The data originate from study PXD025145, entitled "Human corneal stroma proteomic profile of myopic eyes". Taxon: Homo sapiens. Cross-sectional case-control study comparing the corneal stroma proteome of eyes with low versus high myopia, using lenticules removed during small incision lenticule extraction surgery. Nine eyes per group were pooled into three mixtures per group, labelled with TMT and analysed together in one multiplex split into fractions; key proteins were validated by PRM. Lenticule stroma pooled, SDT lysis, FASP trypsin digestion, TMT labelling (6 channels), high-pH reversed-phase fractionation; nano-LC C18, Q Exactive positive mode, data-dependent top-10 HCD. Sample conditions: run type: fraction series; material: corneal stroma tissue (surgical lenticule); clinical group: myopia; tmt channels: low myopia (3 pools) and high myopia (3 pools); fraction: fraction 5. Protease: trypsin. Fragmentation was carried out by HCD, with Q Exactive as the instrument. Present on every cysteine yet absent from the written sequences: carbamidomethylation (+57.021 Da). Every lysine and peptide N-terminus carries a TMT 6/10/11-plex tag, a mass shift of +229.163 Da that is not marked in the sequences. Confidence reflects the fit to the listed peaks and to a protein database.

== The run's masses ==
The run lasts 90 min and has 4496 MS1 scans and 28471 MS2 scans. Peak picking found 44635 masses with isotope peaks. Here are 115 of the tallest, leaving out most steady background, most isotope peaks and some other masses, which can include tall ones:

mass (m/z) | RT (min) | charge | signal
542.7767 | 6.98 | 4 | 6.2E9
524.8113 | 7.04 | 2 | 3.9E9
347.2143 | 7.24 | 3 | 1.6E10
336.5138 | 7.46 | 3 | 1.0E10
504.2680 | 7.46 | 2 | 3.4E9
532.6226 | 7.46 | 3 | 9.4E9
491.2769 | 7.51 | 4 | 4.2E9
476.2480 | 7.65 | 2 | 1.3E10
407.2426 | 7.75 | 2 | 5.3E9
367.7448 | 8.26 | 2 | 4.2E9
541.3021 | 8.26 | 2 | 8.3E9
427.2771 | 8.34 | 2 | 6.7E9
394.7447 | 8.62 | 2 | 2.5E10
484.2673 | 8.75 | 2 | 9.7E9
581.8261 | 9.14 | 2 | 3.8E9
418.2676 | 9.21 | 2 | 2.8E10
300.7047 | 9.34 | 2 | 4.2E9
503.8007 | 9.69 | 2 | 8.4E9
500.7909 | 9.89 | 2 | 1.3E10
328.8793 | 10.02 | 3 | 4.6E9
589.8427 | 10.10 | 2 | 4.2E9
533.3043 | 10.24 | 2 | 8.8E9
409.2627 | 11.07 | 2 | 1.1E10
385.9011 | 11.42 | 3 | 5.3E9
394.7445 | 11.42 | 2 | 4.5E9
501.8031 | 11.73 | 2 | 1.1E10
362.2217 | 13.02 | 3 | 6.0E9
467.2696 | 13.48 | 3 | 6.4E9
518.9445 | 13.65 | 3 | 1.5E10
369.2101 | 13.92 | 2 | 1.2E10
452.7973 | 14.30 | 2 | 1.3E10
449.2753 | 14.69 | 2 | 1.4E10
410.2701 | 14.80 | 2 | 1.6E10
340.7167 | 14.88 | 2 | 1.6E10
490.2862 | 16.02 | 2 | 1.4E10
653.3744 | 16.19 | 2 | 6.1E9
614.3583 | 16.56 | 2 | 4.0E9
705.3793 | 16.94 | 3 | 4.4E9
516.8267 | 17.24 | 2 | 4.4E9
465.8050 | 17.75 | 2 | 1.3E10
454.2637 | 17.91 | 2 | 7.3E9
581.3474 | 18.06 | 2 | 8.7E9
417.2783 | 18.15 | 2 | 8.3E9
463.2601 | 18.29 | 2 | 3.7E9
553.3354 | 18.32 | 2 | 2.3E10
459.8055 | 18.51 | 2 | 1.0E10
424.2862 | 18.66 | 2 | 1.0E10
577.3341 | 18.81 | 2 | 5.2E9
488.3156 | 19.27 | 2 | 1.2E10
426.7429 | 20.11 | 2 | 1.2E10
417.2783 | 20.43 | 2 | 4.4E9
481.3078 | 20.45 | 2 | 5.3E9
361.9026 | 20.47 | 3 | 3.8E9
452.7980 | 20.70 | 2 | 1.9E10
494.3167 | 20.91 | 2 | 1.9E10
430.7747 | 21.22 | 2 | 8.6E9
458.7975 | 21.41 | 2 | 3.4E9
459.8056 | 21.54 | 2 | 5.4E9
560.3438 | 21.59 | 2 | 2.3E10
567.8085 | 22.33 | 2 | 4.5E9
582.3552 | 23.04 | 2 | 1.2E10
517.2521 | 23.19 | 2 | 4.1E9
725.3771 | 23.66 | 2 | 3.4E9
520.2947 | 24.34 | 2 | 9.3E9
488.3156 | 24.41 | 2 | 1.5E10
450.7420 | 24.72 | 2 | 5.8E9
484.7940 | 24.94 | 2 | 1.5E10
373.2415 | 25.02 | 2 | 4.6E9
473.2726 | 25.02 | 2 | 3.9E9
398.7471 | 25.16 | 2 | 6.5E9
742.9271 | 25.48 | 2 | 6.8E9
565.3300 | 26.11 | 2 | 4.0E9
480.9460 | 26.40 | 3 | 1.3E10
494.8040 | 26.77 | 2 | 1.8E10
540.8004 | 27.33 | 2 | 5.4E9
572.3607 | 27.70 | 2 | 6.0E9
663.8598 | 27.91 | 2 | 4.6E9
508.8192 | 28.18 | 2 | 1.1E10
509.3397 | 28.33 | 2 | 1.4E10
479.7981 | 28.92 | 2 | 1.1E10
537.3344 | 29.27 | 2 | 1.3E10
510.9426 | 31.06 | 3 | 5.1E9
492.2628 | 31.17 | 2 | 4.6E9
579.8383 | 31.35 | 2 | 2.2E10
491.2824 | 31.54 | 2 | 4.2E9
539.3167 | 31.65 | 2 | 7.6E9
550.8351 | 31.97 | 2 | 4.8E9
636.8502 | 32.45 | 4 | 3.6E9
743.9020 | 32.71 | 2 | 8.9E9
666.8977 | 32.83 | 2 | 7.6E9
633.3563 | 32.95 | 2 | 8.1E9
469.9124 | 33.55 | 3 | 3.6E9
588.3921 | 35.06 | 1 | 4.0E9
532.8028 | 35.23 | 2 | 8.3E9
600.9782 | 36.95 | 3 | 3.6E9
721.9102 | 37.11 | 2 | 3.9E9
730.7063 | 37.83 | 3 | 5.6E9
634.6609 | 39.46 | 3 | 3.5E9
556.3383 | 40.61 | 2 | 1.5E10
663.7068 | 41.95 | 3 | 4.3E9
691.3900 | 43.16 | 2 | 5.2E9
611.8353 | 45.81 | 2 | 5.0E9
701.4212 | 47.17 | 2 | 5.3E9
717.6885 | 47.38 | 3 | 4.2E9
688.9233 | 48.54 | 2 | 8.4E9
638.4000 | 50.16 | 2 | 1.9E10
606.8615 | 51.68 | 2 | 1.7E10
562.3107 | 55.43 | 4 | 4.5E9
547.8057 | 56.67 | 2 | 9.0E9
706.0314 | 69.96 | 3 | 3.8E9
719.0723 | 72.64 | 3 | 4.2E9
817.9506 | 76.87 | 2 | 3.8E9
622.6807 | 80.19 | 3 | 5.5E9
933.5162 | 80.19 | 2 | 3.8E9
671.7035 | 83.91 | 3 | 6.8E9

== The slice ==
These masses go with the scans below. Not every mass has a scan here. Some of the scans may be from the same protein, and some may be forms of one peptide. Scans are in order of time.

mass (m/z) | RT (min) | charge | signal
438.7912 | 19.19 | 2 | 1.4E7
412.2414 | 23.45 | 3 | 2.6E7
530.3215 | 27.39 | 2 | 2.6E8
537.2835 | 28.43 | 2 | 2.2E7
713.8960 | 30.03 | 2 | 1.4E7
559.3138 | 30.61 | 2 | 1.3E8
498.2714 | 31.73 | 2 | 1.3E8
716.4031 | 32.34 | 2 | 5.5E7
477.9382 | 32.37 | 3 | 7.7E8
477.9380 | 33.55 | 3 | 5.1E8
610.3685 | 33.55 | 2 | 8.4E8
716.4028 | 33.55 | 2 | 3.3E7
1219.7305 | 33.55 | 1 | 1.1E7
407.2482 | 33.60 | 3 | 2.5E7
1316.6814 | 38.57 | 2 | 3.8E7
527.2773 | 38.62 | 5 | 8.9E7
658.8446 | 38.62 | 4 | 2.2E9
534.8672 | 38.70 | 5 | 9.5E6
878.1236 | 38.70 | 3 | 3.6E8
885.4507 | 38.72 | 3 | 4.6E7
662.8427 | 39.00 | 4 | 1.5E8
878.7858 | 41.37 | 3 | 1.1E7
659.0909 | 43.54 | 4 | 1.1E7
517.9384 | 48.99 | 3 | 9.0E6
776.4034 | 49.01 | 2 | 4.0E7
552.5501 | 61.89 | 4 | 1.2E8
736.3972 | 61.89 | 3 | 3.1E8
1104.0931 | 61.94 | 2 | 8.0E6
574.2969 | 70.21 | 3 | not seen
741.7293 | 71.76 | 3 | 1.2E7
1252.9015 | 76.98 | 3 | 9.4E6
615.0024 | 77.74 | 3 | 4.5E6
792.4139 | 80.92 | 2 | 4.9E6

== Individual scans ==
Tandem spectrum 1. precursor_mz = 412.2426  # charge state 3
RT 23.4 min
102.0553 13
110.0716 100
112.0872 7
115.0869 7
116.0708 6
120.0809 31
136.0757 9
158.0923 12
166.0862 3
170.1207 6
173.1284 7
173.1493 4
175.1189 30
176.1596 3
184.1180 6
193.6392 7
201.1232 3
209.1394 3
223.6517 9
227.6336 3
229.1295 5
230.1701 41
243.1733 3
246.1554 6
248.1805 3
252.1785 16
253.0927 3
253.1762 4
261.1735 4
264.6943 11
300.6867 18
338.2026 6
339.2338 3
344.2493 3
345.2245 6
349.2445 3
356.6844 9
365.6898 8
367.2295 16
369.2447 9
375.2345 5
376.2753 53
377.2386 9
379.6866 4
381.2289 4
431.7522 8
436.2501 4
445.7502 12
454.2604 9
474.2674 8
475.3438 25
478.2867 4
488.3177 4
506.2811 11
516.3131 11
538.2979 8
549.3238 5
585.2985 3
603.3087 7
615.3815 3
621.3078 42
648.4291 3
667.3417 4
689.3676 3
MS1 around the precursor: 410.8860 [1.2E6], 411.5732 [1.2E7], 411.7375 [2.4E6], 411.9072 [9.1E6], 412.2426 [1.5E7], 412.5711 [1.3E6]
Annotated peaks: E immonium (102.06) | R-17 immonium (112.09) | F immonium (120.08) | y1-17 (158.09) | y1 (175.12) | b1^2 (193.64) | y2-17 (229.13) | cleaved tag (230.17) | y2 (246.16) | y3 (345.22) | b4^2 (381.23) | b5^2 (445.75) | y4 (474.27) | b2-17 (516.31) | y5-18 (585.30) | y5 (603.31) | b3-17 (615.38)
Plausible peptides:
- RFVEQ[Deamidated]VAR - firm
From: Collagen alpha-2(VI) chain (COL6A2, P12110)

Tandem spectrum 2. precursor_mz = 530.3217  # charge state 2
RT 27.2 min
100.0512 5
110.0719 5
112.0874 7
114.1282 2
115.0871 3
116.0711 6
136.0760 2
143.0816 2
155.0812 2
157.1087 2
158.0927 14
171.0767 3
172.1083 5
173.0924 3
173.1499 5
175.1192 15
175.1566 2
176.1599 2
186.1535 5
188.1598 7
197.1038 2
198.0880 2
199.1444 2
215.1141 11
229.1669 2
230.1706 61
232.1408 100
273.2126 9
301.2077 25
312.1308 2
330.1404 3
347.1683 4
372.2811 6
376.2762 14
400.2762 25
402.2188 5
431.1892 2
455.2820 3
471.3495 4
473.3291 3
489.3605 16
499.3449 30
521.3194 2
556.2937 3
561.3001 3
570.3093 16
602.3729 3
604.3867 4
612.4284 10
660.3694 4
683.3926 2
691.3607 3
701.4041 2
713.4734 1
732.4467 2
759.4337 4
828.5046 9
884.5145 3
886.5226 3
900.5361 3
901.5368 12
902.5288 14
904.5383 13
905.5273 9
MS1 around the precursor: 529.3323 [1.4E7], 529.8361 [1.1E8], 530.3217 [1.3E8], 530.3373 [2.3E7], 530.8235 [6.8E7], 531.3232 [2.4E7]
Annotated peaks: R-17 immonium (112.09) | y1-18 (157.11) | y1-17 (158.09) | y1 (175.12) | int VV (199.14) | y2-17 (215.11) | cleaved tag (230.17) | y2 (232.14) | a1 (273.21) | b1 (301.21) | y3-17 (330.14) | y3 (347.17) | a2 (372.28) | b2 (400.28) | y4-17 (431.19) | a3 (471.35) | b3 (499.34) | precursor-18^2 (521.32) | y5 (561.30) | b4 (612.43) | y6 (660.37) | b5 (713.47) | y7 (759.43) | b6 (828.50)
Plausible peptides:
- AVVITDGR - firm
From: Collagen alpha-2(VI) chain (COL6A2, P12110)

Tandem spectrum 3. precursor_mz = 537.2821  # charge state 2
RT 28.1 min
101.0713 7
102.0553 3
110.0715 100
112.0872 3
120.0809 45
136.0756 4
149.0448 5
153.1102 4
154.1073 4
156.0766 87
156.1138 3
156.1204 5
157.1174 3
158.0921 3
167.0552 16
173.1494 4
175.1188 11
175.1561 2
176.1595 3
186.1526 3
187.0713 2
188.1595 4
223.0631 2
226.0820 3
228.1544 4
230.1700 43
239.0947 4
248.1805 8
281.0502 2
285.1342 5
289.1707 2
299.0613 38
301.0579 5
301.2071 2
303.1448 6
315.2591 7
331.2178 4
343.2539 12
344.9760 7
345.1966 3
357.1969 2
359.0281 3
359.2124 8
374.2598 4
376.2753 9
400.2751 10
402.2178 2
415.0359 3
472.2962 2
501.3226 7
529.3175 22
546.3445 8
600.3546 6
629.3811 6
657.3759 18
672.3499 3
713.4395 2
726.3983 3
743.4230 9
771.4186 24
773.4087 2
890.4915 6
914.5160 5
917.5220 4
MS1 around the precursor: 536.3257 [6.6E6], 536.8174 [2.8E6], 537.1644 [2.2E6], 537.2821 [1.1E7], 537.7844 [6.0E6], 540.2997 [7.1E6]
Annotated peaks: Q immonium (101.07) | E immonium (102.06) | H immonium (110.07) | F immonium (120.08) | y1 (156.08) | int GE (187.07) | cleaved tag (230.17) | y2-18 (285.13) | y2 (303.14) | a1 (315.26) | b1 (343.25) | b2 (400.28) | a3 (501.32) | b3 (529.32) | a4 (629.38) | b4 (657.38) | a5 (743.42) | b5 (771.42)
Plausible peptides:
- LGEQNFH - good
From: Collagen alpha-2(VI) chain (COL6A2, P12110)

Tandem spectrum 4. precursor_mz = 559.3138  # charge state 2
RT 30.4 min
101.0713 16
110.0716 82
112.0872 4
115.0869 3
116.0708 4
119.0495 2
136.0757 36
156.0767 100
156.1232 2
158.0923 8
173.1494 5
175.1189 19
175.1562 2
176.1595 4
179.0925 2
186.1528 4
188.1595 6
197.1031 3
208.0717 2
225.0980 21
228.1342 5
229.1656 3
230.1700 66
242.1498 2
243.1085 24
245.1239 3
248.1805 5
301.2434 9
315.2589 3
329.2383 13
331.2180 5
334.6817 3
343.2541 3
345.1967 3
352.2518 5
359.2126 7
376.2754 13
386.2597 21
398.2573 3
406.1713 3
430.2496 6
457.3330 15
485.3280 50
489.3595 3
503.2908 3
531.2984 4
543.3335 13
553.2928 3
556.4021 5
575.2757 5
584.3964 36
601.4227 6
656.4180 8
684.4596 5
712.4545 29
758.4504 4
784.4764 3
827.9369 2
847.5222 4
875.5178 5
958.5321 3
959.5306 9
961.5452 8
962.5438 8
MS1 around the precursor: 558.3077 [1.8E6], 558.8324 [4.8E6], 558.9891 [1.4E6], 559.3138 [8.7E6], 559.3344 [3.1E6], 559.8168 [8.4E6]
Annotated peaks: Q immonium (101.07) | H immonium (110.07) | Y immonium (136.08) | y1 (156.08) | y2-18 (225.10) | int VQ (228.13) | cleaved tag (230.17) | y2 (243.11) | a1 (301.24) | b1 (329.24) | b2 (386.26) | y3 (406.17) | a3 (457.33) | b3 (485.33) | a4 (556.40) | b4 (584.40) | a5 (684.46) | b5 (712.45) | a6 (847.52) | b6 (875.52) | b7 (962.54)
Plausible peptides:
- VGVVQYSH - firm
From: Collagen alpha-2(VI) chain (COL6A2, P12110)

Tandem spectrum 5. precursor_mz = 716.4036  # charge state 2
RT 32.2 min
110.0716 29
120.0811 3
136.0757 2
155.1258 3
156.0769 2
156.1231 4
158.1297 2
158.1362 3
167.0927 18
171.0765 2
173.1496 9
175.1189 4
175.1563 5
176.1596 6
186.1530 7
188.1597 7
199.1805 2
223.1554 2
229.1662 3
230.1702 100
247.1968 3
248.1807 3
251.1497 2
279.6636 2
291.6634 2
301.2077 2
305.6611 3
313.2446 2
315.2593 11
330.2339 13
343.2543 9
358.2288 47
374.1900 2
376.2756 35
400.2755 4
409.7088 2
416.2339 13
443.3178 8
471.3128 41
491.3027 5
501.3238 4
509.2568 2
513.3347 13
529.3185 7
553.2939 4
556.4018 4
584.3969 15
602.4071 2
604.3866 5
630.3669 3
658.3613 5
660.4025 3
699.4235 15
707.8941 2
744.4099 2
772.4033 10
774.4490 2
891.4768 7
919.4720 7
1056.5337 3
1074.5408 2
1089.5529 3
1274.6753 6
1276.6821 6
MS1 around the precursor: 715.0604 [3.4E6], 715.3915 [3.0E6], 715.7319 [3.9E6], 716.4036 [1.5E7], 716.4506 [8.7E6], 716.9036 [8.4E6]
Against scan 3, the neutral mass is about 358.24 Da heavier. Shared peaks include scan 3's b1, b2 and b3.
Annotated peaks: H immonium (110.07) | F immonium (120.08) | cleaved tag (230.17) | a1 (315.26) | b1 (343.25) | y1 (376.28) | b2 (400.28) | a3 (501.32) | y2 (513.33) | b3 (529.32) | a4 (630.37) | b4 (658.36) | y3 (660.40) | precursor-17^2 (707.89) | a5 (744.41) | b5 (772.40) | y4 (774.45) | a6 (891.48) | b6 (919.47) | b7 (1056.53) | y7 (1089.55)
Plausible peptides:
- LGEQ[Deamidated]NFHK - firm
From: Collagen alpha-2(VI) chain (COL6A2, P12110)

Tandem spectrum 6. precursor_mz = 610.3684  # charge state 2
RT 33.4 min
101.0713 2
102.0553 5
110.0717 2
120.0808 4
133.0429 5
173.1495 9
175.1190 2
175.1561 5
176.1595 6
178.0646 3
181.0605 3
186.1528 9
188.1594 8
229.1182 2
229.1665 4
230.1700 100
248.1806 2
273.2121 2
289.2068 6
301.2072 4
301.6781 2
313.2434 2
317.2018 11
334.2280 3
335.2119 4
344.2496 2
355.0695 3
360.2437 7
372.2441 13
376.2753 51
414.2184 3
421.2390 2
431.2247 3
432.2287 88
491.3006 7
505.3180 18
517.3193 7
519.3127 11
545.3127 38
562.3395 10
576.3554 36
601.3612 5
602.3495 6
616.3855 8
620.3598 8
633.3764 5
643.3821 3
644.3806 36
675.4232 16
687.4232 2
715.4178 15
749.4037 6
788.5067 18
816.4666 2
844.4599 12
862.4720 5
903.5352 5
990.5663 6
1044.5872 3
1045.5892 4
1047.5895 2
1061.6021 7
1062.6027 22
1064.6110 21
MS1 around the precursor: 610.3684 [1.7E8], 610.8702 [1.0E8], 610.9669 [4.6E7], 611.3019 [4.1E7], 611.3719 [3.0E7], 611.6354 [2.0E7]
Annotated peaks: E immonium (102.06) | int DL (229.12) | cleaved tag (230.17) | a1 (289.21) | b1 (317.20) | y1 (376.28) | b2-18 (414.22) | b2 (432.23) | y2 (505.32) | a3 (517.32) | b3 (545.31) | y3 (576.36) | precursor-18^2 (601.36) | a4 (616.39) | b4 (644.38) | y4 (675.42) | a5 (687.42) | b5 (715.42) | y5 (788.51) | a6 (816.47) | b6 (844.46) | y6 (903.54)
Plausible peptides:
- SDLVAEK - firm
From: Collagen alpha-2(VI) chain (COL6A2, P12110)

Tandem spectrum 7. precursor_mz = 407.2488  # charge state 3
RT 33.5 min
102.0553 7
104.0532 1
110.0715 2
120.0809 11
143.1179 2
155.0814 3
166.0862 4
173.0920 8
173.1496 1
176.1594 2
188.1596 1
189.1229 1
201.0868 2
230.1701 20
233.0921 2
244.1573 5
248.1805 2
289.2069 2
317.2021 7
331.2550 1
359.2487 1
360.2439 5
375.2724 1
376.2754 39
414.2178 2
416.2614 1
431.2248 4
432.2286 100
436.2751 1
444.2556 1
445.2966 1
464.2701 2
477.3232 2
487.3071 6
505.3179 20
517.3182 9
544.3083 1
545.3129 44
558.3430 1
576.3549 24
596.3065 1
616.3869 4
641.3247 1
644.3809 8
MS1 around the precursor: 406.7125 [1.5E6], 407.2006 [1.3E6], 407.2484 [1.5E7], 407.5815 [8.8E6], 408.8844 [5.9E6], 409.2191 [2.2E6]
Same neutral mass as scan 6, in a different charge state and at about the same time. Recurring here: scan 6's b1, b2, b3, b4, y1, y2 and y3.
Annotated peaks: E immonium (102.06) | int AE-28 (173.09) | int AE (201.09) | cleaved tag (230.17) | y2-18^2 (244.16) | a1 (289.21) | b1 (317.20) | y1-17 (359.25) | y1 (376.28) | b2-18 (414.22) | b2 (432.23) | y2-18 (487.31) | y2 (505.32) | a3 (517.32) | b3 (545.31) | y3-18 (558.34) | y3 (576.35) | a4 (616.39) | b4 (644.38)
Plausible peptides:
- SDLVAEK - firm
From: Collagen alpha-2(VI) chain (COL6A2, P12110)

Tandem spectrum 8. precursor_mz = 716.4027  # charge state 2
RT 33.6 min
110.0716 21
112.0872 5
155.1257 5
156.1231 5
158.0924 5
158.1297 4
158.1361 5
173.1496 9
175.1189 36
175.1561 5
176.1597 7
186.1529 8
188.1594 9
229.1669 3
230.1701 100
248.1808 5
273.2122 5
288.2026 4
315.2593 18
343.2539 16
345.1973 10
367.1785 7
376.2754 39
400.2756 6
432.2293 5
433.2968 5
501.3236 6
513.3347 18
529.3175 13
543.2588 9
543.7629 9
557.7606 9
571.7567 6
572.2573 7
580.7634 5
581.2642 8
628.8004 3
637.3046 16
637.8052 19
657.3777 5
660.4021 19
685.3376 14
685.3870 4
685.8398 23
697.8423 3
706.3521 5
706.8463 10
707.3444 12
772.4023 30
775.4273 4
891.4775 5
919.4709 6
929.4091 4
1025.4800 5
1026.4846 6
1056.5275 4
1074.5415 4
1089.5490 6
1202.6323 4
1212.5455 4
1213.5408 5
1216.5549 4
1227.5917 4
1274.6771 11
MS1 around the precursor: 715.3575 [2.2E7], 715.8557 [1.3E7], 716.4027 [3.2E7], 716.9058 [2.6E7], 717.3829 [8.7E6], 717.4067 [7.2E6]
The same precursor as scan 5. A modification may sit on another residue here, which would move the fragments between the two sites. Shared peaks include that scan's b3, b5, b6, b7, y1, y2, y3 and y7.
Annotated peaks: H immonium (110.07) | cleaved tag (230.17) | a1 (315.26) | b1 (343.25) | y1 (376.28) | b2 (400.28) | a3 (501.32) | y2 (513.33) | b3 (529.32) | b4 (657.38) | y3 (660.40) | b5 (772.40) | y4 (775.43) | a6 (891.48) | b6 (919.47) | b7 (1056.53) | y7 (1089.55)
Plausible peptides:
- LGEQN[Deamidated]FHK - firm
From: Collagen alpha-2(VI) chain (COL6A2, P12110)

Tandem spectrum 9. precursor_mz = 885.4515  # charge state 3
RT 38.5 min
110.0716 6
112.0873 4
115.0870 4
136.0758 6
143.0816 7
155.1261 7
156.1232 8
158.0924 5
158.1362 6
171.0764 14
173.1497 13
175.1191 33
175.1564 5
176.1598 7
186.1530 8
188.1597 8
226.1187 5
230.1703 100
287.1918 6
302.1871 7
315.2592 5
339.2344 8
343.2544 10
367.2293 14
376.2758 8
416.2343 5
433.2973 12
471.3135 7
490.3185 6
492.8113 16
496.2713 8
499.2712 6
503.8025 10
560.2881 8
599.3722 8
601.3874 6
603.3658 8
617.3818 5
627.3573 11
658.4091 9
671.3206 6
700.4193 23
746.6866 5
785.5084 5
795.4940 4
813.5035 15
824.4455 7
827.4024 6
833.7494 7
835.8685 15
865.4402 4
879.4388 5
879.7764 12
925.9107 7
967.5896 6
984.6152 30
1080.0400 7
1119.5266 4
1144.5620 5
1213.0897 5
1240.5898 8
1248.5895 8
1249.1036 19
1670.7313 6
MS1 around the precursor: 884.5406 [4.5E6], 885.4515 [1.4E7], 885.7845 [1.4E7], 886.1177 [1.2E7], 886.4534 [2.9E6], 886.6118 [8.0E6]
Annotated peaks: H immonium (110.07) | R-17 immonium (112.09) | Y immonium (136.08) | y1-17 (158.09) | y1 (175.12) | cleaved tag (230.17) | a1 (339.23) | b1 (367.23) | y6^2 (492.81) | b2 (496.27) | y5 (627.36) | b12^2 (835.87) | precursor-18^3 (879.44) | precursor-17^3 (879.78) | y6-17 (967.59) | y6 (984.62) | y16^2 (1080.04) | y17^2 (1144.56) | b12 (1670.73)
Plausible peptides:
- HESENLYSIACDKPQQVR with a sodium ion in place of a proton (+21.982 Da) (unlocalised) - tentative
From: Collagen alpha-2(VI) chain (COL6A2, P12110), if the peptide is right

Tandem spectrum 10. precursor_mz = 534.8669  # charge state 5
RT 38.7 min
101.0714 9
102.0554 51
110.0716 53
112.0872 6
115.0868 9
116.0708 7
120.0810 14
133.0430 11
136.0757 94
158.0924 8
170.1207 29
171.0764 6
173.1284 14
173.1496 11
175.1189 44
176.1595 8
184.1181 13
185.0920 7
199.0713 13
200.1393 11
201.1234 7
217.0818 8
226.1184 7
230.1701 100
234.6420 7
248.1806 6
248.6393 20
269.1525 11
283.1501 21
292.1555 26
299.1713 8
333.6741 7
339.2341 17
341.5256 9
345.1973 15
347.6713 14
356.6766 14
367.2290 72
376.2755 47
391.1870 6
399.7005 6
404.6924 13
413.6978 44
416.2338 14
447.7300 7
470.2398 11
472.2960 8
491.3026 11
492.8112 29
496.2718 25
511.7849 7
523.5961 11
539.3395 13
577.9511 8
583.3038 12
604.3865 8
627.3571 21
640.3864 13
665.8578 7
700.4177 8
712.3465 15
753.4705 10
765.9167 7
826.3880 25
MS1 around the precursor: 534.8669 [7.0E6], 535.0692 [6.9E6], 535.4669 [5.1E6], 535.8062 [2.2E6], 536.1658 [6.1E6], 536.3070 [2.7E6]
Annotated peaks: Q immonium (101.07) | E immonium (102.06) | H immonium (110.07) | R-17 immonium (112.09) | C(cam) immonium (133.04) | Y immonium (136.08) | y1-17 (158.09) | int SI-28 (173.13) | y1 (175.12) | b1^2 (184.12) | int ES-18 (199.07) | int SI (201.12) | int ES (217.08) | int PQ (226.12) | cleaved tag (230.17) | b2^2 (248.64) | b3-18^2 (283.15) | b3^2 (292.16) | a1 (339.23) | b4-18^2 (347.67) | b4^2 (356.68) | b1 (367.23) | b5-18^2 (404.69) | b5^2 (413.70) | b6^2 (470.24) | y6^2 (492.81) | b2 (496.27) | y11^3 (523.60) | y12^3 (577.95) | b3 (583.30) | y5 (627.36) | b4 (712.35) | b5 (826.39)
Plausible peptides:
- HESENLYSIACDKPQQVR with a calcium ion in place of two protons (+37.947 Da) (unlocalised) - good
From: Collagen alpha-2(VI) chain (COL6A2, P12110)

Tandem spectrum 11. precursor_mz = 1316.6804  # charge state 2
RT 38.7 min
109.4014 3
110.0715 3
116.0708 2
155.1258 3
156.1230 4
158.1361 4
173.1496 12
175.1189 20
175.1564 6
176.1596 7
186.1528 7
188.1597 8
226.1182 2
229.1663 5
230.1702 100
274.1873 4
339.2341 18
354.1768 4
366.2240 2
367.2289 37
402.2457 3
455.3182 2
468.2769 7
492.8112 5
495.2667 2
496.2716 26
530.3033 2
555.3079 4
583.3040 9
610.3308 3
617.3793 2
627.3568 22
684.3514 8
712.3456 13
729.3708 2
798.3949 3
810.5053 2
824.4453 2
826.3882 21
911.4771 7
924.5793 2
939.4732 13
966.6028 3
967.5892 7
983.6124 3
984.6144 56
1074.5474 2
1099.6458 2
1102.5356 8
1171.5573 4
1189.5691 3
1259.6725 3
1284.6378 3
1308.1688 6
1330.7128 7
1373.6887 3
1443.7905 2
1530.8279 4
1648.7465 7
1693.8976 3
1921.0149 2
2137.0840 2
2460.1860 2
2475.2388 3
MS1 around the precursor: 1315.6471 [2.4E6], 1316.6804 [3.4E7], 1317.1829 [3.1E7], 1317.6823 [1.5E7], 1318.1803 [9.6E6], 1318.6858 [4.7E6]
Compared with scan 10, this peptide measures about 37.95 Da lighter. The peaks in common include that scan's b1, b2, b3, b4, b5, y1 and y5.
Annotated peaks: H immonium (110.07) | y1 (175.12) | int PQ (226.12) | cleaved tag (230.17) | y2 (274.19) | a1 (339.23) | int PQQ (354.18) | b1 (367.23) | y3 (402.25) | int KP (455.32) | a2 (468.28) | b2 (496.27) | y4 (530.30) | a3 (555.31) | b3 (583.30) | y5-17 (610.33) | y5 (627.36) | a4 (684.35) | b4 (712.35) | a5 (798.39) | b5 (826.39) | a6 (911.48) | b6 (939.47) | y6-17 (967.59) | y6 (984.61) | a7 (1074.55) | y7 (1099.65) | b7 (1102.54) | b8-18 (1171.56) | b8 (1189.57) | y8 (1259.67) | b9-18 (1284.64) | precursor-17^2 (1308.17) | y9 (1330.71) | b10 (1373.69) | y10 (1443.79) | y11 (1530.83) | b12 (1648.75) | y12 (1693.90) | y14 (1921.01) | y16 (2137.08)
Plausible peptides:
- HESENLYSIACDKPQQVR - firm
From: Collagen alpha-2(VI) chain (COL6A2, P12110)

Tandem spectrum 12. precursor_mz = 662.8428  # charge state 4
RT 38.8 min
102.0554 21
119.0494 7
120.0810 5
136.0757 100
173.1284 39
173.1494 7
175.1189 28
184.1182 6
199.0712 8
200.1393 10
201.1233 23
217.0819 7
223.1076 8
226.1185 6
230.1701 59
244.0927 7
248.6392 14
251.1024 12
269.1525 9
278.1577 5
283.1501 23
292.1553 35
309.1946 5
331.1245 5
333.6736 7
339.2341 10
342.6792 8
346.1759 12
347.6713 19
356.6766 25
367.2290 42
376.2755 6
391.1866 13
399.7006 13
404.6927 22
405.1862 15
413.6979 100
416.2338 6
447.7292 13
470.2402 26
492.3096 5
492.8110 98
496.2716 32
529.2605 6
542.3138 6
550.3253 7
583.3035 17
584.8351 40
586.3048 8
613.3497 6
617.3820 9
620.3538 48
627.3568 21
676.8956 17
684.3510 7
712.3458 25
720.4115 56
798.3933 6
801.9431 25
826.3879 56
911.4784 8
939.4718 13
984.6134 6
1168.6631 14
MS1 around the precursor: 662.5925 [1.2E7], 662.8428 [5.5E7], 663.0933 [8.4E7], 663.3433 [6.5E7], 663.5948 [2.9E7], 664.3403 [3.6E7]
Annotated peaks: none
Plausible peptides: none found

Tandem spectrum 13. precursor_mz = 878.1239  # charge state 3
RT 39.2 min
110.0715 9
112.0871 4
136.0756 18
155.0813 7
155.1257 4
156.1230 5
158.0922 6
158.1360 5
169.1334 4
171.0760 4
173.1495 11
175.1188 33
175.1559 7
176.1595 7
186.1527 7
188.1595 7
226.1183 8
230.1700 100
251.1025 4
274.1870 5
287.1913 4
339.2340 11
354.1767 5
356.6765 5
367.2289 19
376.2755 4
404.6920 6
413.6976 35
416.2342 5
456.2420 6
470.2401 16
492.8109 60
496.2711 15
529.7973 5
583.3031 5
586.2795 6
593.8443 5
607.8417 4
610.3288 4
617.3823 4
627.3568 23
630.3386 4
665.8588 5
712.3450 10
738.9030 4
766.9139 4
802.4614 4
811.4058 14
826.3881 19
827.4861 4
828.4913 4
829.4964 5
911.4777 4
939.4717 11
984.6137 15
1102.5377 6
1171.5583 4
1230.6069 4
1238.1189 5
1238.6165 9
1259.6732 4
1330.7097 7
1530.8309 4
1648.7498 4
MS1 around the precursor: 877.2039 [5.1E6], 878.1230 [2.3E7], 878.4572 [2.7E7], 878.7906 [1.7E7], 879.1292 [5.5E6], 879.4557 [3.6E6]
The same neutral mass as scan 11, in a different charge state and at about the same time. The peaks in common include scan 11's b12, y1, y2, y5, y6, y8, y9 and y11.
Annotated peaks: H immonium (110.07) | R-17 immonium (112.09) | Y immonium (136.08) | y1-17 (158.09) | y1 (175.12) | int PQ (226.12) | cleaved tag (230.17) | int YS (251.10) | y2 (274.19) | a1 (339.23) | int PQQ (354.18) | b4^2 (356.68) | b1 (367.23) | b5-18^2 (404.69) | b5^2 (413.70) | b6^2 (470.24) | y6^2 (492.81) | b2 (496.27) | b3 (583.30) | b8-18^2 (586.28) | y5-17 (610.33) | y5 (627.36) | y8^2 (630.34) | y9^2 (665.86) | b4 (712.35) | b5 (826.39) | a6 (911.48) | b6 (939.47) | y6 (984.61) | b7 (1102.54) | b8-18 (1171.56) | y8 (1259.67) | y9 (1330.71) | y11 (1530.83) | b12 (1648.75)
Plausible peptides:
- HESENLYSIACDKPQQVR - firm
From: Collagen alpha-2(VI) chain (COL6A2, P12110)

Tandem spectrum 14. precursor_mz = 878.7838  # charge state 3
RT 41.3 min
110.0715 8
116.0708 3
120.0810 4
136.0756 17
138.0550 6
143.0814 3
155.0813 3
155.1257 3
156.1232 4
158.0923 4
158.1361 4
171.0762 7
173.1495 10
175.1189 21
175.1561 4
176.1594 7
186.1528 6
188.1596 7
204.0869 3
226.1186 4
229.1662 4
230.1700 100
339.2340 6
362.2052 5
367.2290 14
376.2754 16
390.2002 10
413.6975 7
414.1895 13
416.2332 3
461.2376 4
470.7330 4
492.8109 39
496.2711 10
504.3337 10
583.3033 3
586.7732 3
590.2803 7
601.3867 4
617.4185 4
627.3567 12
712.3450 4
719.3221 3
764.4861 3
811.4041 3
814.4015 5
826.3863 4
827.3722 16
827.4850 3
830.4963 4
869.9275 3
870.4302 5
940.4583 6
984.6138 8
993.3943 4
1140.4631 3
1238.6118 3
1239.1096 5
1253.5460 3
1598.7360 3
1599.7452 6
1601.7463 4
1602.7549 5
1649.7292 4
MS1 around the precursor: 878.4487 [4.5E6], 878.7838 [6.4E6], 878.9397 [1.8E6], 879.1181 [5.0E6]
Annotated peaks: H immonium (110.07) | Y immonium (136.08) | y1-17 (158.09) | y1 (175.12) | cleaved tag (230.17) | a1 (339.23) | b1 (367.23) | b5^2 (414.19) | b6^2 (470.73) | y6^2 (492.81) | b2 (496.27) | b3 (583.30) | b8-18^2 (586.77) | y5 (627.36) | b4 (712.35) | b5 (827.37) | b6 (940.46) | y6 (984.61) | b12 (1649.73)
Plausible peptides:
- HESEN[Deamidated]LYSIACDKPQQVR selected as M+1 - tentative
From: Collagen alpha-2(VI) chain (COL6A2, P12110), if the peptide is right

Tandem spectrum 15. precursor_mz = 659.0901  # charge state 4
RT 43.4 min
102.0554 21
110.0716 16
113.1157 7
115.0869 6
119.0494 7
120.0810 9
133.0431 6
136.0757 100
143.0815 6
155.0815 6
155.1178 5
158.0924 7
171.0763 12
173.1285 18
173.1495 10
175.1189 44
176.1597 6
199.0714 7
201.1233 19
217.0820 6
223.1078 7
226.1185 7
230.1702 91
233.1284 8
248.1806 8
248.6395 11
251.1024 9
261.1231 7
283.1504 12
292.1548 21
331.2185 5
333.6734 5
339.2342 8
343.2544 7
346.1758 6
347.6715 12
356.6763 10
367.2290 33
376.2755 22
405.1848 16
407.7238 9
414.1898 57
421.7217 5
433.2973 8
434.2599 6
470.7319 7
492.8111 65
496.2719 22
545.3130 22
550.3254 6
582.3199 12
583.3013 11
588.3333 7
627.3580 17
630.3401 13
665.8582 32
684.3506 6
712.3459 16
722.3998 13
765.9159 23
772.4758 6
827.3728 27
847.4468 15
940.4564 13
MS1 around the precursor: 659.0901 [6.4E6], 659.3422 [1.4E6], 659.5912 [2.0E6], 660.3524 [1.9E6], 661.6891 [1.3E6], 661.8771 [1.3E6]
Compared with scan 13, the neutral mass is about 0.98 Da heavier. Recurring here: that scan's b3, b4, b4^2, y1, y5, y6^2, y8^2 and y9^2. Moved by the same mass, divided by the ion's charge: scan 13's b5 to 827.37, b5^2 to 414.19, b6 to 940.46, b6^2 to 470.73.
Annotated peaks: E immonium (102.06) | H immonium (110.07) | C(cam) immonium (133.04) | Y immonium (136.08) | y1-17 (158.09) | int SI-28 (173.13) | y1 (175.12) | int ES-18 (199.07) | int SI (201.12) | int ES (217.08) | int YS-28 (223.11) | int PQ (226.12) | cleaved tag (230.17) | b2^2 (248.64) | int YS (251.10) | b3-18^2 (283.15) | b3^2 (292.15) | a1 (339.23) | b4-18^2 (347.67) | b4^2 (356.68) | b1 (367.23) | b5-18^2 (405.18) | b5^2 (414.19) | b6^2 (470.73) | y6^2 (492.81) | b2 (496.27) | y7^2 (550.33) | b3 (583.30) | y5 (627.36) | y8^2 (630.34) | y9^2 (665.86) | y15^3 (684.35) | b4 (712.35) | y10^2 (722.40) | y11^2 (765.92) | b5 (827.37) | y12^2 (847.45) | b6 (940.46)
Plausible peptides:
- HESEN[Deamidated]LYSIACDKPQQVR - firm
From: Collagen alpha-2(VI) chain (COL6A2, P12110)

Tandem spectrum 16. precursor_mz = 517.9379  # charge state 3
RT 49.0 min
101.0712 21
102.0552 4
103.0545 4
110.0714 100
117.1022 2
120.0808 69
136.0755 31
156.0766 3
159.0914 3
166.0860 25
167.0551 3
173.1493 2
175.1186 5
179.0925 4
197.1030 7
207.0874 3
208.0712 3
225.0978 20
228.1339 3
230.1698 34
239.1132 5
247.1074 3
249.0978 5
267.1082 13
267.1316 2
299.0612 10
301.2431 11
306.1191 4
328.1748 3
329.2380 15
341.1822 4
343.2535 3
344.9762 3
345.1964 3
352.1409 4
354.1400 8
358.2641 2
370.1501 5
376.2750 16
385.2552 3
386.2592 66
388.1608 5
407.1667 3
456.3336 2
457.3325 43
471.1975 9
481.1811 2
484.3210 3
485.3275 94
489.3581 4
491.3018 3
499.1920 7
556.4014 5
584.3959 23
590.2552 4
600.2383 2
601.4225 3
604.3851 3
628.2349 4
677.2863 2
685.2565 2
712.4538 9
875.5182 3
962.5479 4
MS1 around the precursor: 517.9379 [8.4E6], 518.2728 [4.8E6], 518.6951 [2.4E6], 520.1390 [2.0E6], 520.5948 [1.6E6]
Against scan 4, the neutral mass is about 434.18 Da heavier. Shared peaks include scan 4's b1, b2, b3, b4, b5, b6 and b7. Moved by the same mass: that scan's y1 to 590.26 (y5 here), y2 to 677.29 (y6 here).
Annotated peaks: Q immonium (101.07) | E immonium (102.06) | H immonium (110.07) | F immonium (120.08) | Y immonium (136.08) | y1 (166.09) | int SH-28 (197.10) | int SH-18 (207.09) | int SH (225.10) | int VQ (228.13) | cleaved tag (230.17) | int HE-28 (239.11) | int HE-18 (249.10) | int HE (267.11) | y2 (267.13) | a1 (301.24) | b1 (329.24) | int SHE (354.14) | a2 (358.26) | int YSH-18 (370.15) | b2 (386.26) | int YSH (388.16) | a3 (457.33) | b3 (485.33) | a4 (556.40) | b4 (584.40) | y5 (590.26) | y6 (677.29) | b5 (712.45) | b6 (875.52) | b7 (962.55)
Plausible peptides:
- VGVVQYSHEGTF - firm
From: Collagen alpha-2(VI) chain (COL6A2, P12110)

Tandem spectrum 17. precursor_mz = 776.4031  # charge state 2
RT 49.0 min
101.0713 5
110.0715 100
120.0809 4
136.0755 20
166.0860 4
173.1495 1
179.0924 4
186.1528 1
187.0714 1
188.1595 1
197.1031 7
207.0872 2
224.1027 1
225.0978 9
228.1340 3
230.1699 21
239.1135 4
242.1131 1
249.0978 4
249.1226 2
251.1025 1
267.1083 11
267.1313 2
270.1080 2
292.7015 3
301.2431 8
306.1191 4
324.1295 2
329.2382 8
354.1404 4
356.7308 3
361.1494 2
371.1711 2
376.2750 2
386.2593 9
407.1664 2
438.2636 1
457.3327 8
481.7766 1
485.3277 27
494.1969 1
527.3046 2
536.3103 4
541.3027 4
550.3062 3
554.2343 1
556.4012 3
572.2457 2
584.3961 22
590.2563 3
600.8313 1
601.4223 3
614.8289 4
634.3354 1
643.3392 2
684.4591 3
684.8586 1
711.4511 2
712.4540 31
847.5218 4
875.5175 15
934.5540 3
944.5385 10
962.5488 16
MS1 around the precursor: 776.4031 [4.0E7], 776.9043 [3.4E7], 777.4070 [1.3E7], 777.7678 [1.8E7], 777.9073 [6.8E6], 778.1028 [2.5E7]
Same neutral mass as scan 16, in a different charge state and at about the same time. Recurring here: that scan's b3, b4, b5, b6, b7, y1, y2 and y5.
Annotated peaks: Q immonium (101.07) | H immonium (110.07) | F immonium (120.08) | Y immonium (136.08) | y1 (166.09) | int EG (187.07) | int SH-28 (197.10) | int SH-18 (207.09) | int SH (225.10) | int VQ (228.13) | cleaved tag (230.17) | int HE-28 (239.11) | int HE-18 (249.10) | y2-18 (249.12) | int YS (251.10) | int HE (267.11) | y2 (267.13) | a1 (301.24) | int HEG-18 (306.12) | int HEG (324.13) | b1 (329.24) | int SHE (354.14) | b2 (386.26) | a3 (457.33) | b3 (485.33) | b8-18^2 (541.30) | b8^2 (550.31) | a4 (556.40) | y5-18 (572.25) | b4 (584.40) | y5 (590.26) | b9^2 (614.83) | b10-18^2 (634.34) | b10^2 (643.34) | a5 (684.46) | b11-18^2 (684.86) | b5 (712.45) | a6 (847.52) | b6 (875.52) | a7 (934.55) | b7-18 (944.54) | b7 (962.55)
Plausible peptides:
- VGVVQYSHEGTF - firm
From: Collagen alpha-2(VI) chain (COL6A2, P12110)

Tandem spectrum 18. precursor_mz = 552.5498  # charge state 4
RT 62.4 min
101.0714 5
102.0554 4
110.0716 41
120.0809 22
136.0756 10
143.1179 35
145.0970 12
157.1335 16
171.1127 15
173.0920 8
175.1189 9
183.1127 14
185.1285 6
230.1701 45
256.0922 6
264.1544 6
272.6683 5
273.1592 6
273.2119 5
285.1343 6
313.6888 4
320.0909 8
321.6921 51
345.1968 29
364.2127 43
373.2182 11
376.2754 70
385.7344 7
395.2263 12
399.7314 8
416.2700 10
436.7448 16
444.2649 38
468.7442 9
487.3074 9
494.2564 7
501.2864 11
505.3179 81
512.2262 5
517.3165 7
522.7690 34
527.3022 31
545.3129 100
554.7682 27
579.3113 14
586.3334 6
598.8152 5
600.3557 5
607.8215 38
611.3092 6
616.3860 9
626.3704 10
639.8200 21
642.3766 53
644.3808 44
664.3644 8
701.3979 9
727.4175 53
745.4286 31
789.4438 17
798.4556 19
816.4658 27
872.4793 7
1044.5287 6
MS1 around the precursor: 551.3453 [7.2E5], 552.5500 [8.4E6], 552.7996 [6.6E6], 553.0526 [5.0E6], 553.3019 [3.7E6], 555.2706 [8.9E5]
Annotated peaks: E immonium (102.06) | H immonium (110.07) | F immonium (120.08) | int IG-28 (143.12) | int TA-28 (145.10) | int AI-28 (157.13) | int IG (171.11) | int TA (173.09) | int AI (185.13) | cleaved tag (230.17) | int FH (285.13) | int GDM[Oxidation] (320.09) | y3^2 (321.69) | b1 (345.20) | y1 (376.28) | y4^2 (395.23) | a2 (416.27) | y5-64^2 (436.74) | b2 (444.26) | y5^2 (468.74) | y2-18 (487.31) | y2 (505.32) | a3 (517.32) | y7-64^2 (522.77) | b3-18 (527.30) | b3 (545.31) | y7^2 (554.77) | y8-64^2 (579.31) | y9-64^2 (607.82) | y8^2 (611.31) | a4 (616.39) | b4-18 (626.37) | y9^2 (639.82) | y3 (642.38) | b4 (644.38) | b5-18 (727.42) | b5 (745.43) | y4 (789.44) | b6-18 (798.46) | b6 (816.47) | y5-64 (872.48) | y7-64 (1044.53)
Plausible peptides:
- DVTVTAIGIGDM[Oxidation]FHEK - firm
From: Collagen alpha-2(VI) chain (COL6A2, P12110)

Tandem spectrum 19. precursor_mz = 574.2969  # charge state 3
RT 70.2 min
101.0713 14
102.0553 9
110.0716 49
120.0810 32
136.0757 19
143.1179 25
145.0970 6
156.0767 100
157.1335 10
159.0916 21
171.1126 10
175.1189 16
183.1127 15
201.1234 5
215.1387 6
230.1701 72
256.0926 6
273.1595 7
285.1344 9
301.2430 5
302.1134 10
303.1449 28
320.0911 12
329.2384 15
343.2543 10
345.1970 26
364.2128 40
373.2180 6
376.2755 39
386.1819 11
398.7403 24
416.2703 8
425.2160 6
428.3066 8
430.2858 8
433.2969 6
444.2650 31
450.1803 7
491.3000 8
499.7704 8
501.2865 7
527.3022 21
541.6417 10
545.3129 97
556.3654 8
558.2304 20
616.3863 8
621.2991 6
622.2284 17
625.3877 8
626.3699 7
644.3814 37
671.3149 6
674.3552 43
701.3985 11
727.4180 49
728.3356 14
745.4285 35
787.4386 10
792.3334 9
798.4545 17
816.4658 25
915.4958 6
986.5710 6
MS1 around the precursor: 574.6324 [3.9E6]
Against scan 18, the neutral mass is about 486.30 Da lighter. Shared peaks include scan 18's b1, b2, b3, b4, b5 and b6. Moved by the same mass: that scan's y3 to 156.08 (y1 here), y4 to 303.14 (y2 here).
Annotated peaks: H immonium (110.07) | F immonium (120.08) | int IG-28 (143.12) | y1 (156.08) | int IG (171.11) | int VT-18 (183.11) | int VT (201.12) | cleaved tag (230.17) | y2-18 (285.13) | y2 (303.14) | int GDM[Oxidation] (320.09) | b1 (345.20) | y3-64 (386.18) | a2 (416.27) | b2 (444.27) | y3 (450.18) | b3-18 (527.30) | b3 (545.31) | y5-64 (558.23) | a4 (616.39) | y5 (622.23) | b4-18 (626.37) | b4 (644.38) | y6-64 (671.31) | b5-18 (727.42) | y7-64 (728.34) | b5 (745.43) | y7 (792.33) | b6-18 (798.45) | b6 (816.47) | b8 (986.57)
Plausible peptides:
- DVTVTAIGIGDM[Oxidation]FH - firm
From: Collagen alpha-2(VI) chain (COL6A2, P12110)

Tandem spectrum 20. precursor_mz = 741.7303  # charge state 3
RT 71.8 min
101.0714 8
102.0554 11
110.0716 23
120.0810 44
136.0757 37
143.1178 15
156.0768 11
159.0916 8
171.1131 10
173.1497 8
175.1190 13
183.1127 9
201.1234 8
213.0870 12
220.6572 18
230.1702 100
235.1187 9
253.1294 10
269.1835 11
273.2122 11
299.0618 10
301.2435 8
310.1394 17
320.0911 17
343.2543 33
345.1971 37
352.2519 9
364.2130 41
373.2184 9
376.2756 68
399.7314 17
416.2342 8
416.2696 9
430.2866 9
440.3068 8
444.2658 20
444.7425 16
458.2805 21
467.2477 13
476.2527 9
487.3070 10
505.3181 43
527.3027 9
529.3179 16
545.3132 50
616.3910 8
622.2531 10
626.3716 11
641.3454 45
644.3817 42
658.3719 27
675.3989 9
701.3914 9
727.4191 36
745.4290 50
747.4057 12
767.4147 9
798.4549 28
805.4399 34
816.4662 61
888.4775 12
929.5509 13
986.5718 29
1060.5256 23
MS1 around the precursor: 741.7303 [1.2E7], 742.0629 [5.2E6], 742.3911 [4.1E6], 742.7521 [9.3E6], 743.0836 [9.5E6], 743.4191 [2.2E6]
Relative to scan 18, this peptide measures about 16.00 Da heavier. The peaks in common include scan 18's b1, b2, b3, b4, b5, b6, y1 and y2. Shifted by that mass: that scan's y3 to 658.37, y4 to 805.44.
Annotated peaks: E immonium (102.06) | H immonium (110.07) | F immonium (120.08) | int IG-28 (143.12) | int IG (171.11) | int VT-18 (183.11) | int VT (201.12) | cleaved tag (230.17) | int GDM[Oxidation] (320.09) | b1 (345.20) | y1 (376.28) | a2 (416.27) | b2 (444.27) | y2-18 (487.31) | y2 (505.32) | b3-18 (527.30) | b3 (545.31) | a4 (616.39) | b4-18 (626.37) | y3-17 (641.35) | b4 (644.38) | y3 (658.37) | b5-18 (727.42) | b5 (745.43) | b6-18 (798.45) | y4 (805.44) | b6 (816.47) | y5-64 (888.48) | b7 (929.55) | b8 (986.57) | y7-64 (1060.53)
Plausible peptides:
- DVTVTAIGIGDM[Oxidation]FH[Oxidation]EK - good
From: Collagen alpha-2(VI) chain (COL6A2, P12110)

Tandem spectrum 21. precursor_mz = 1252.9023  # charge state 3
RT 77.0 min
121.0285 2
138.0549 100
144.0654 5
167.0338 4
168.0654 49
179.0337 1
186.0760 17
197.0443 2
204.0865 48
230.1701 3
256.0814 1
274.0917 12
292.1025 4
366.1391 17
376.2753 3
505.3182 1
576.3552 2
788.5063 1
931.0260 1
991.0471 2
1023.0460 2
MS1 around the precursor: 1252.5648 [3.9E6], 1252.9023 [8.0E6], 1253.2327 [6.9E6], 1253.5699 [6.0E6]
Annotated peaks: none
Plausible peptides: unknown

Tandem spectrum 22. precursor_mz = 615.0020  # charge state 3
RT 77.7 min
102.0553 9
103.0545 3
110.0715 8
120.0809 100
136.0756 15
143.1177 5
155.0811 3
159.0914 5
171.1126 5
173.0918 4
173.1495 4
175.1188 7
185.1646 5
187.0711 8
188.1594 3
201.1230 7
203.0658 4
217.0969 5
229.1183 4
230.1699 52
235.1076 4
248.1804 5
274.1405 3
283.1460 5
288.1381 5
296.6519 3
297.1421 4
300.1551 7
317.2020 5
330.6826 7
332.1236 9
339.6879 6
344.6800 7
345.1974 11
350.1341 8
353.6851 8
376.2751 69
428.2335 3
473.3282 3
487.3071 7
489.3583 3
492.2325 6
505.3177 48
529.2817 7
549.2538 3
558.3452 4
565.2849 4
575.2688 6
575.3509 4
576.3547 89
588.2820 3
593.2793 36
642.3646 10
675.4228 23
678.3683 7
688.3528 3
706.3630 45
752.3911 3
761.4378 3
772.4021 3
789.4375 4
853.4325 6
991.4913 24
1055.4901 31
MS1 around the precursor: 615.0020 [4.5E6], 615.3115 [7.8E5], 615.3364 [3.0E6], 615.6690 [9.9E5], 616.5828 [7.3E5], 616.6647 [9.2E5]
Against scan 7, the neutral mass is about 623.26 Da heavier. Recurring here: scan 7's y1, y2 and y3. Shifted by that mass: scan 7's b2 to 1055.49 (b7 here).
Annotated peaks: E immonium (102.06) | F immonium (120.08) | int VA-28 (143.12) | int VA (171.11) | int DL-28 (201.12) | int SD (203.07) | int FS-18 (217.10) | int DL (229.12) | cleaved tag (230.17) | int FS (235.11) | int VAE (300.16) | a1 (317.20) | int FSD-18 (332.12) | b1 (345.20) | int FSD (350.13) | y1 (376.28) | b2-64 (428.23) | y2-18 (487.31) | b2 (492.23) | y2 (505.32) | b3-64 (529.28) | y3-18 (558.35) | a3 (565.28) | b3-18 (575.27) | y3 (576.35) | b3 (593.28) | b4-64 (642.36) | y4 (675.42) | a4 (678.37) | b4-18 (688.35) | b4 (706.36) | b5-64 (789.44) | b5 (853.43) | b7-64 (991.49) | b7 (1055.49)
Plausible peptides:
- N[Deamidated]M[Oxidation]TLFSDLVAEK - firm
From: Collagen alpha-2(VI) chain (COL6A2, P12110)

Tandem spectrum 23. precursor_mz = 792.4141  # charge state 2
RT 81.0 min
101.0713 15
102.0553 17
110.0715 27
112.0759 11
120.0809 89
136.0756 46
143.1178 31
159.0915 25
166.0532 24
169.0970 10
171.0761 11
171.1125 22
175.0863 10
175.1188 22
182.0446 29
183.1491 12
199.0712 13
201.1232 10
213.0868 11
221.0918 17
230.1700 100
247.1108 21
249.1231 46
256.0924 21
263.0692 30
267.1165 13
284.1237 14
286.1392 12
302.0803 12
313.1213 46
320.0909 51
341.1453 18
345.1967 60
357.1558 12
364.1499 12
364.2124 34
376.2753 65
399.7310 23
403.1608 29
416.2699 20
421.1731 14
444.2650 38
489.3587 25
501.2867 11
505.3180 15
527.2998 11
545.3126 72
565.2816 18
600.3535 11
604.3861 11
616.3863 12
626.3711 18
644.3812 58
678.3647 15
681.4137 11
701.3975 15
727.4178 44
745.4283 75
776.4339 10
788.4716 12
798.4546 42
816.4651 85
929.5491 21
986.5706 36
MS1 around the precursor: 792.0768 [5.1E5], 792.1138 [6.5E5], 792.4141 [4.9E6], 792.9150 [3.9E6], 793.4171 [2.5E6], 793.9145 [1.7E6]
Against scan 19, the neutral mass is about 137.06 Da lighter. Recurring here: scan 19's b1, b2, b3, b4, b5, b6 and b8. Shifted by that mass: that scan's y3 to 313.12 (y2 here).
Annotated peaks: F immonium (120.08) | int IG-28 (143.12) | int IG (171.11) | int VT (201.12) | cleaved tag (230.17) | y2-64 (249.12) | int DM[Oxidation] (263.07) | int IGD (286.14) | y2 (313.12) | int GDM[Oxidation] (320.09) | b1 (345.20) | y3-64 (364.15) | a2 (416.27) | y4-64 (421.17) | b2 (444.27) | b3-18 (527.30) | b3 (545.31) | a4 (616.39) | b4-18 (626.37) | b4 (644.38) | b5-18 (727.42) | b5 (745.43) | a6 (788.47) | b6-18 (798.45) | b6 (816.47) | b7 (929.55) | b8 (986.57)
Plausible peptides:
- DVTVTAIGIGDM[Oxidation]F - firm
From: Collagen alpha-2(VI) chain (COL6A2, P12110)

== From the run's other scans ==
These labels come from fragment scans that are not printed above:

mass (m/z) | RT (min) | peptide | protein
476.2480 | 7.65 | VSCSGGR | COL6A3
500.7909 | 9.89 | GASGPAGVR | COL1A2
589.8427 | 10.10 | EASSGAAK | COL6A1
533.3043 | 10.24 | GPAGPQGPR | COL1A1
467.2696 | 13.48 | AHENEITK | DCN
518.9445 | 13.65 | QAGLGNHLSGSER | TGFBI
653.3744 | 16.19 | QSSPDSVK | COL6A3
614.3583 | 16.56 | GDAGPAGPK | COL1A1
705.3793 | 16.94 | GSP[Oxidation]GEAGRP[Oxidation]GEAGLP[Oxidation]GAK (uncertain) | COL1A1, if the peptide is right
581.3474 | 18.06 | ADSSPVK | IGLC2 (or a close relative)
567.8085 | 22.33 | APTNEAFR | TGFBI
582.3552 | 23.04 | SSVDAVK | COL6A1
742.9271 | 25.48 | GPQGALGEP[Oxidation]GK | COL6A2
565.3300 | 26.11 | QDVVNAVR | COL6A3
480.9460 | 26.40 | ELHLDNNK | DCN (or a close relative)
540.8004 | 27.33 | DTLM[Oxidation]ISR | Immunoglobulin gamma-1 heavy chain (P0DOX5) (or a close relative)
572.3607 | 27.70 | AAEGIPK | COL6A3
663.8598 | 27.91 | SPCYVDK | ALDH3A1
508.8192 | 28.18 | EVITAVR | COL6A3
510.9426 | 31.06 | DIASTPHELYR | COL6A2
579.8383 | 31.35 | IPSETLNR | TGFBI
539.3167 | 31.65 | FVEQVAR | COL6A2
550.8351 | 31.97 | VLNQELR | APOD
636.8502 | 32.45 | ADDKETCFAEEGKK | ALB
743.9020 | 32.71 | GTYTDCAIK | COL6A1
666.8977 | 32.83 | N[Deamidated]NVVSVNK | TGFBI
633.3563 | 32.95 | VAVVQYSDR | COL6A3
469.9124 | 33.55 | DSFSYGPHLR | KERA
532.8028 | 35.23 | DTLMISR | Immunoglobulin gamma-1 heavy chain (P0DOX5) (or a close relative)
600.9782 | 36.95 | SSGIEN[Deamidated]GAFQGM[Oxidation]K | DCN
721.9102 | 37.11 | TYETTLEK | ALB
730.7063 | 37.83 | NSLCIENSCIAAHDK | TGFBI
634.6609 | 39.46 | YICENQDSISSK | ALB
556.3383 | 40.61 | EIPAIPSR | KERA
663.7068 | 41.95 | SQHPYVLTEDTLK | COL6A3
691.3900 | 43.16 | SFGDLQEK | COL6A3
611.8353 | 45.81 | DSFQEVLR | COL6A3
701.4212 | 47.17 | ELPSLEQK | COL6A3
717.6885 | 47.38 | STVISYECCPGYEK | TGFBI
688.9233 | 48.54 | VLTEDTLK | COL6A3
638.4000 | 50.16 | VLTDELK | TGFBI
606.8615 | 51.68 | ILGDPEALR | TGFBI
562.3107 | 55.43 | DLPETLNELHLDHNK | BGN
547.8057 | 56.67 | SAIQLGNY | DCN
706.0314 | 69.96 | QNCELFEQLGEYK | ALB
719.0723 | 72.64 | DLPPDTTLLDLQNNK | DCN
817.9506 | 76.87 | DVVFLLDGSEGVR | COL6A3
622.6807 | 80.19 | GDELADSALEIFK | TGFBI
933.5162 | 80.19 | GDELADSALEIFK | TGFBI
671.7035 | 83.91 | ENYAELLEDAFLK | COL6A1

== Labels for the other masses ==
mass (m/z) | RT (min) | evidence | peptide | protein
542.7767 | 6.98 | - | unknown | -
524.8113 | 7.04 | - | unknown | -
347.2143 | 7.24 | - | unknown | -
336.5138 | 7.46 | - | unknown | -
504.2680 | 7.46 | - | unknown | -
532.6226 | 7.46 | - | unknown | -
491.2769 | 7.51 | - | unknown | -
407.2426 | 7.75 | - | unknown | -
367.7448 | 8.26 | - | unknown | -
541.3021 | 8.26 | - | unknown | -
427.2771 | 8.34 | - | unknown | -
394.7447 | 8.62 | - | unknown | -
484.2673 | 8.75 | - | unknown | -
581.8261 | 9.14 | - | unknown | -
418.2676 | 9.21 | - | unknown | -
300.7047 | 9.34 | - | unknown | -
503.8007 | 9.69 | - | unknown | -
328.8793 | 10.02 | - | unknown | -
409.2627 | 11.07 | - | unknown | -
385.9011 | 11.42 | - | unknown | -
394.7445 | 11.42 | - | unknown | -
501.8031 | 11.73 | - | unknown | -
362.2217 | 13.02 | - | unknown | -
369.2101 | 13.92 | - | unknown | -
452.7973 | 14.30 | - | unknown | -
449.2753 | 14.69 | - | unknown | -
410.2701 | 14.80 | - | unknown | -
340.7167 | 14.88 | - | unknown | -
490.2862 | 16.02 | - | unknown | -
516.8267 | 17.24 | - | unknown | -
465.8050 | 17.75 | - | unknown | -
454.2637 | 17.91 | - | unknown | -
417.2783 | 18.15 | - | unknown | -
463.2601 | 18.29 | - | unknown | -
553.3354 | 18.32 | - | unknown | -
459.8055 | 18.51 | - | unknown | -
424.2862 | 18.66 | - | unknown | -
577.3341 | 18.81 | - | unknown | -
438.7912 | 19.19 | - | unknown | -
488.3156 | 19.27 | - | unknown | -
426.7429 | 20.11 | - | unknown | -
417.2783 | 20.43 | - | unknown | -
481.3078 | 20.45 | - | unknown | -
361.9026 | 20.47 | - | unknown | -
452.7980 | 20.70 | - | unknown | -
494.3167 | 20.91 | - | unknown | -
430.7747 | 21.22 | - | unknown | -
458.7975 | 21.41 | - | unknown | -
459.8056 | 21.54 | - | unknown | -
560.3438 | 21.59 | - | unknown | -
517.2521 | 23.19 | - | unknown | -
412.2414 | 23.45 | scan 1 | RFVEQ[Deamidated]VAR | COL6A2
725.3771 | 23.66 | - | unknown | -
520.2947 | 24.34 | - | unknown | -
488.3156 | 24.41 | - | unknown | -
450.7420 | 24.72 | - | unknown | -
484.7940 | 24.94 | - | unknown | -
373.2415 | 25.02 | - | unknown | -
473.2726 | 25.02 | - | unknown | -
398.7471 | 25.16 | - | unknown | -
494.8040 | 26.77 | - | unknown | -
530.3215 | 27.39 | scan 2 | AVVITDGR | COL6A2
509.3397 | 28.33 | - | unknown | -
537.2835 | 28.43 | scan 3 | LGEQNFH | COL6A2
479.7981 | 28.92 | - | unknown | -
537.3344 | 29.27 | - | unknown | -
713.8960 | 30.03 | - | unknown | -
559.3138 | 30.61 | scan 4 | VGVVQYSH | COL6A2
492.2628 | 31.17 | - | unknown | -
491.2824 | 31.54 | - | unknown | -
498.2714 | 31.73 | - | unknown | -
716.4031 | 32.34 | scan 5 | LGEQ[Deamidated]NFHK | COL6A2
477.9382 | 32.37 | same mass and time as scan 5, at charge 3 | LGEQ[Deamidated]NFHK | COL6A2
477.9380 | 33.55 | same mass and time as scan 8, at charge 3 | LGEQN[Deamidated]FHK | COL6A2
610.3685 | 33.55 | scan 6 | SDLVAEK | COL6A2
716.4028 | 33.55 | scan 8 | LGEQN[Deamidated]FHK | COL6A2
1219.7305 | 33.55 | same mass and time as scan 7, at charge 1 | SDLVAEK | COL6A2
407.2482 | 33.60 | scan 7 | SDLVAEK | COL6A2
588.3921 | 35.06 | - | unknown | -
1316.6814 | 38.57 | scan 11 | HESENLYSIACDKPQQVR | COL6A2
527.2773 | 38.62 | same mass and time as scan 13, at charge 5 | HESENLYSIACDKPQQVR | COL6A2
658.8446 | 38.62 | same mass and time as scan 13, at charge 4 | HESENLYSIACDKPQQVR | COL6A2
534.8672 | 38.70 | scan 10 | HESENLYSIACDKPQQVR, carrying a calcium ion in place of two protons (+37.947 Da) at an undetermined site | COL6A2
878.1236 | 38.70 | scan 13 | HESENLYSIACDKPQQVR | COL6A2
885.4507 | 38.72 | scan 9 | HESENLYSIACDKPQQVR plus a sodium ion in place of a proton (+21.982 Da), site not determined (only a guess) | COL6A2, if the peptide is right
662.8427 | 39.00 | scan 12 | unknown | -
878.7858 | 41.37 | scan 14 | HESEN[Deamidated]LYSIACDKPQQVR selected as M+1 (uncertain) | COL6A2, if the peptide is right
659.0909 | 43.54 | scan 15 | HESEN[Deamidated]LYSIACDKPQQVR | COL6A2
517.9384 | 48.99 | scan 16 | VGVVQYSHEGTF | COL6A2
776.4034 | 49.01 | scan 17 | VGVVQYSHEGTF | COL6A2
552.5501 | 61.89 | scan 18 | DVTVTAIGIGDM[Oxidation]FHEK | COL6A2
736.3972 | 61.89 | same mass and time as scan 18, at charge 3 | DVTVTAIGIGDM[Oxidation]FHEK | COL6A2
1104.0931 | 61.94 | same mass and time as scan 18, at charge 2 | DVTVTAIGIGDM[Oxidation]FHEK | COL6A2
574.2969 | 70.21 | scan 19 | DVTVTAIGIGDM[Oxidation]FH | COL6A2
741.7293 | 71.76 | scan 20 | DVTVTAIGIGDM[Oxidation]FH[Oxidation]EK | COL6A2
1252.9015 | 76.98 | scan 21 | unknown | -
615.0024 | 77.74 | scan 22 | N[Deamidated]M[Oxidation]TLFSDLVAEK | COL6A2
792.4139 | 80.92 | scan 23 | DVTVTAIGIGDM[Oxidation]F | COL6A2

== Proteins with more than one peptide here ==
- Scans 1, 2, 3, 4, 5, 6, 7, 8, 10, 11, 13, 15, 16, 17, 18, 19, 20, 22 and 23: 12 peptides of Collagen alpha-2(VI) chain (COL6A2, P12110). These scans cover residues 660-671, 727-734, 751-796, 844-851 and 854-861 of its 1019 residues. Scans 9 and 14 may belong here too.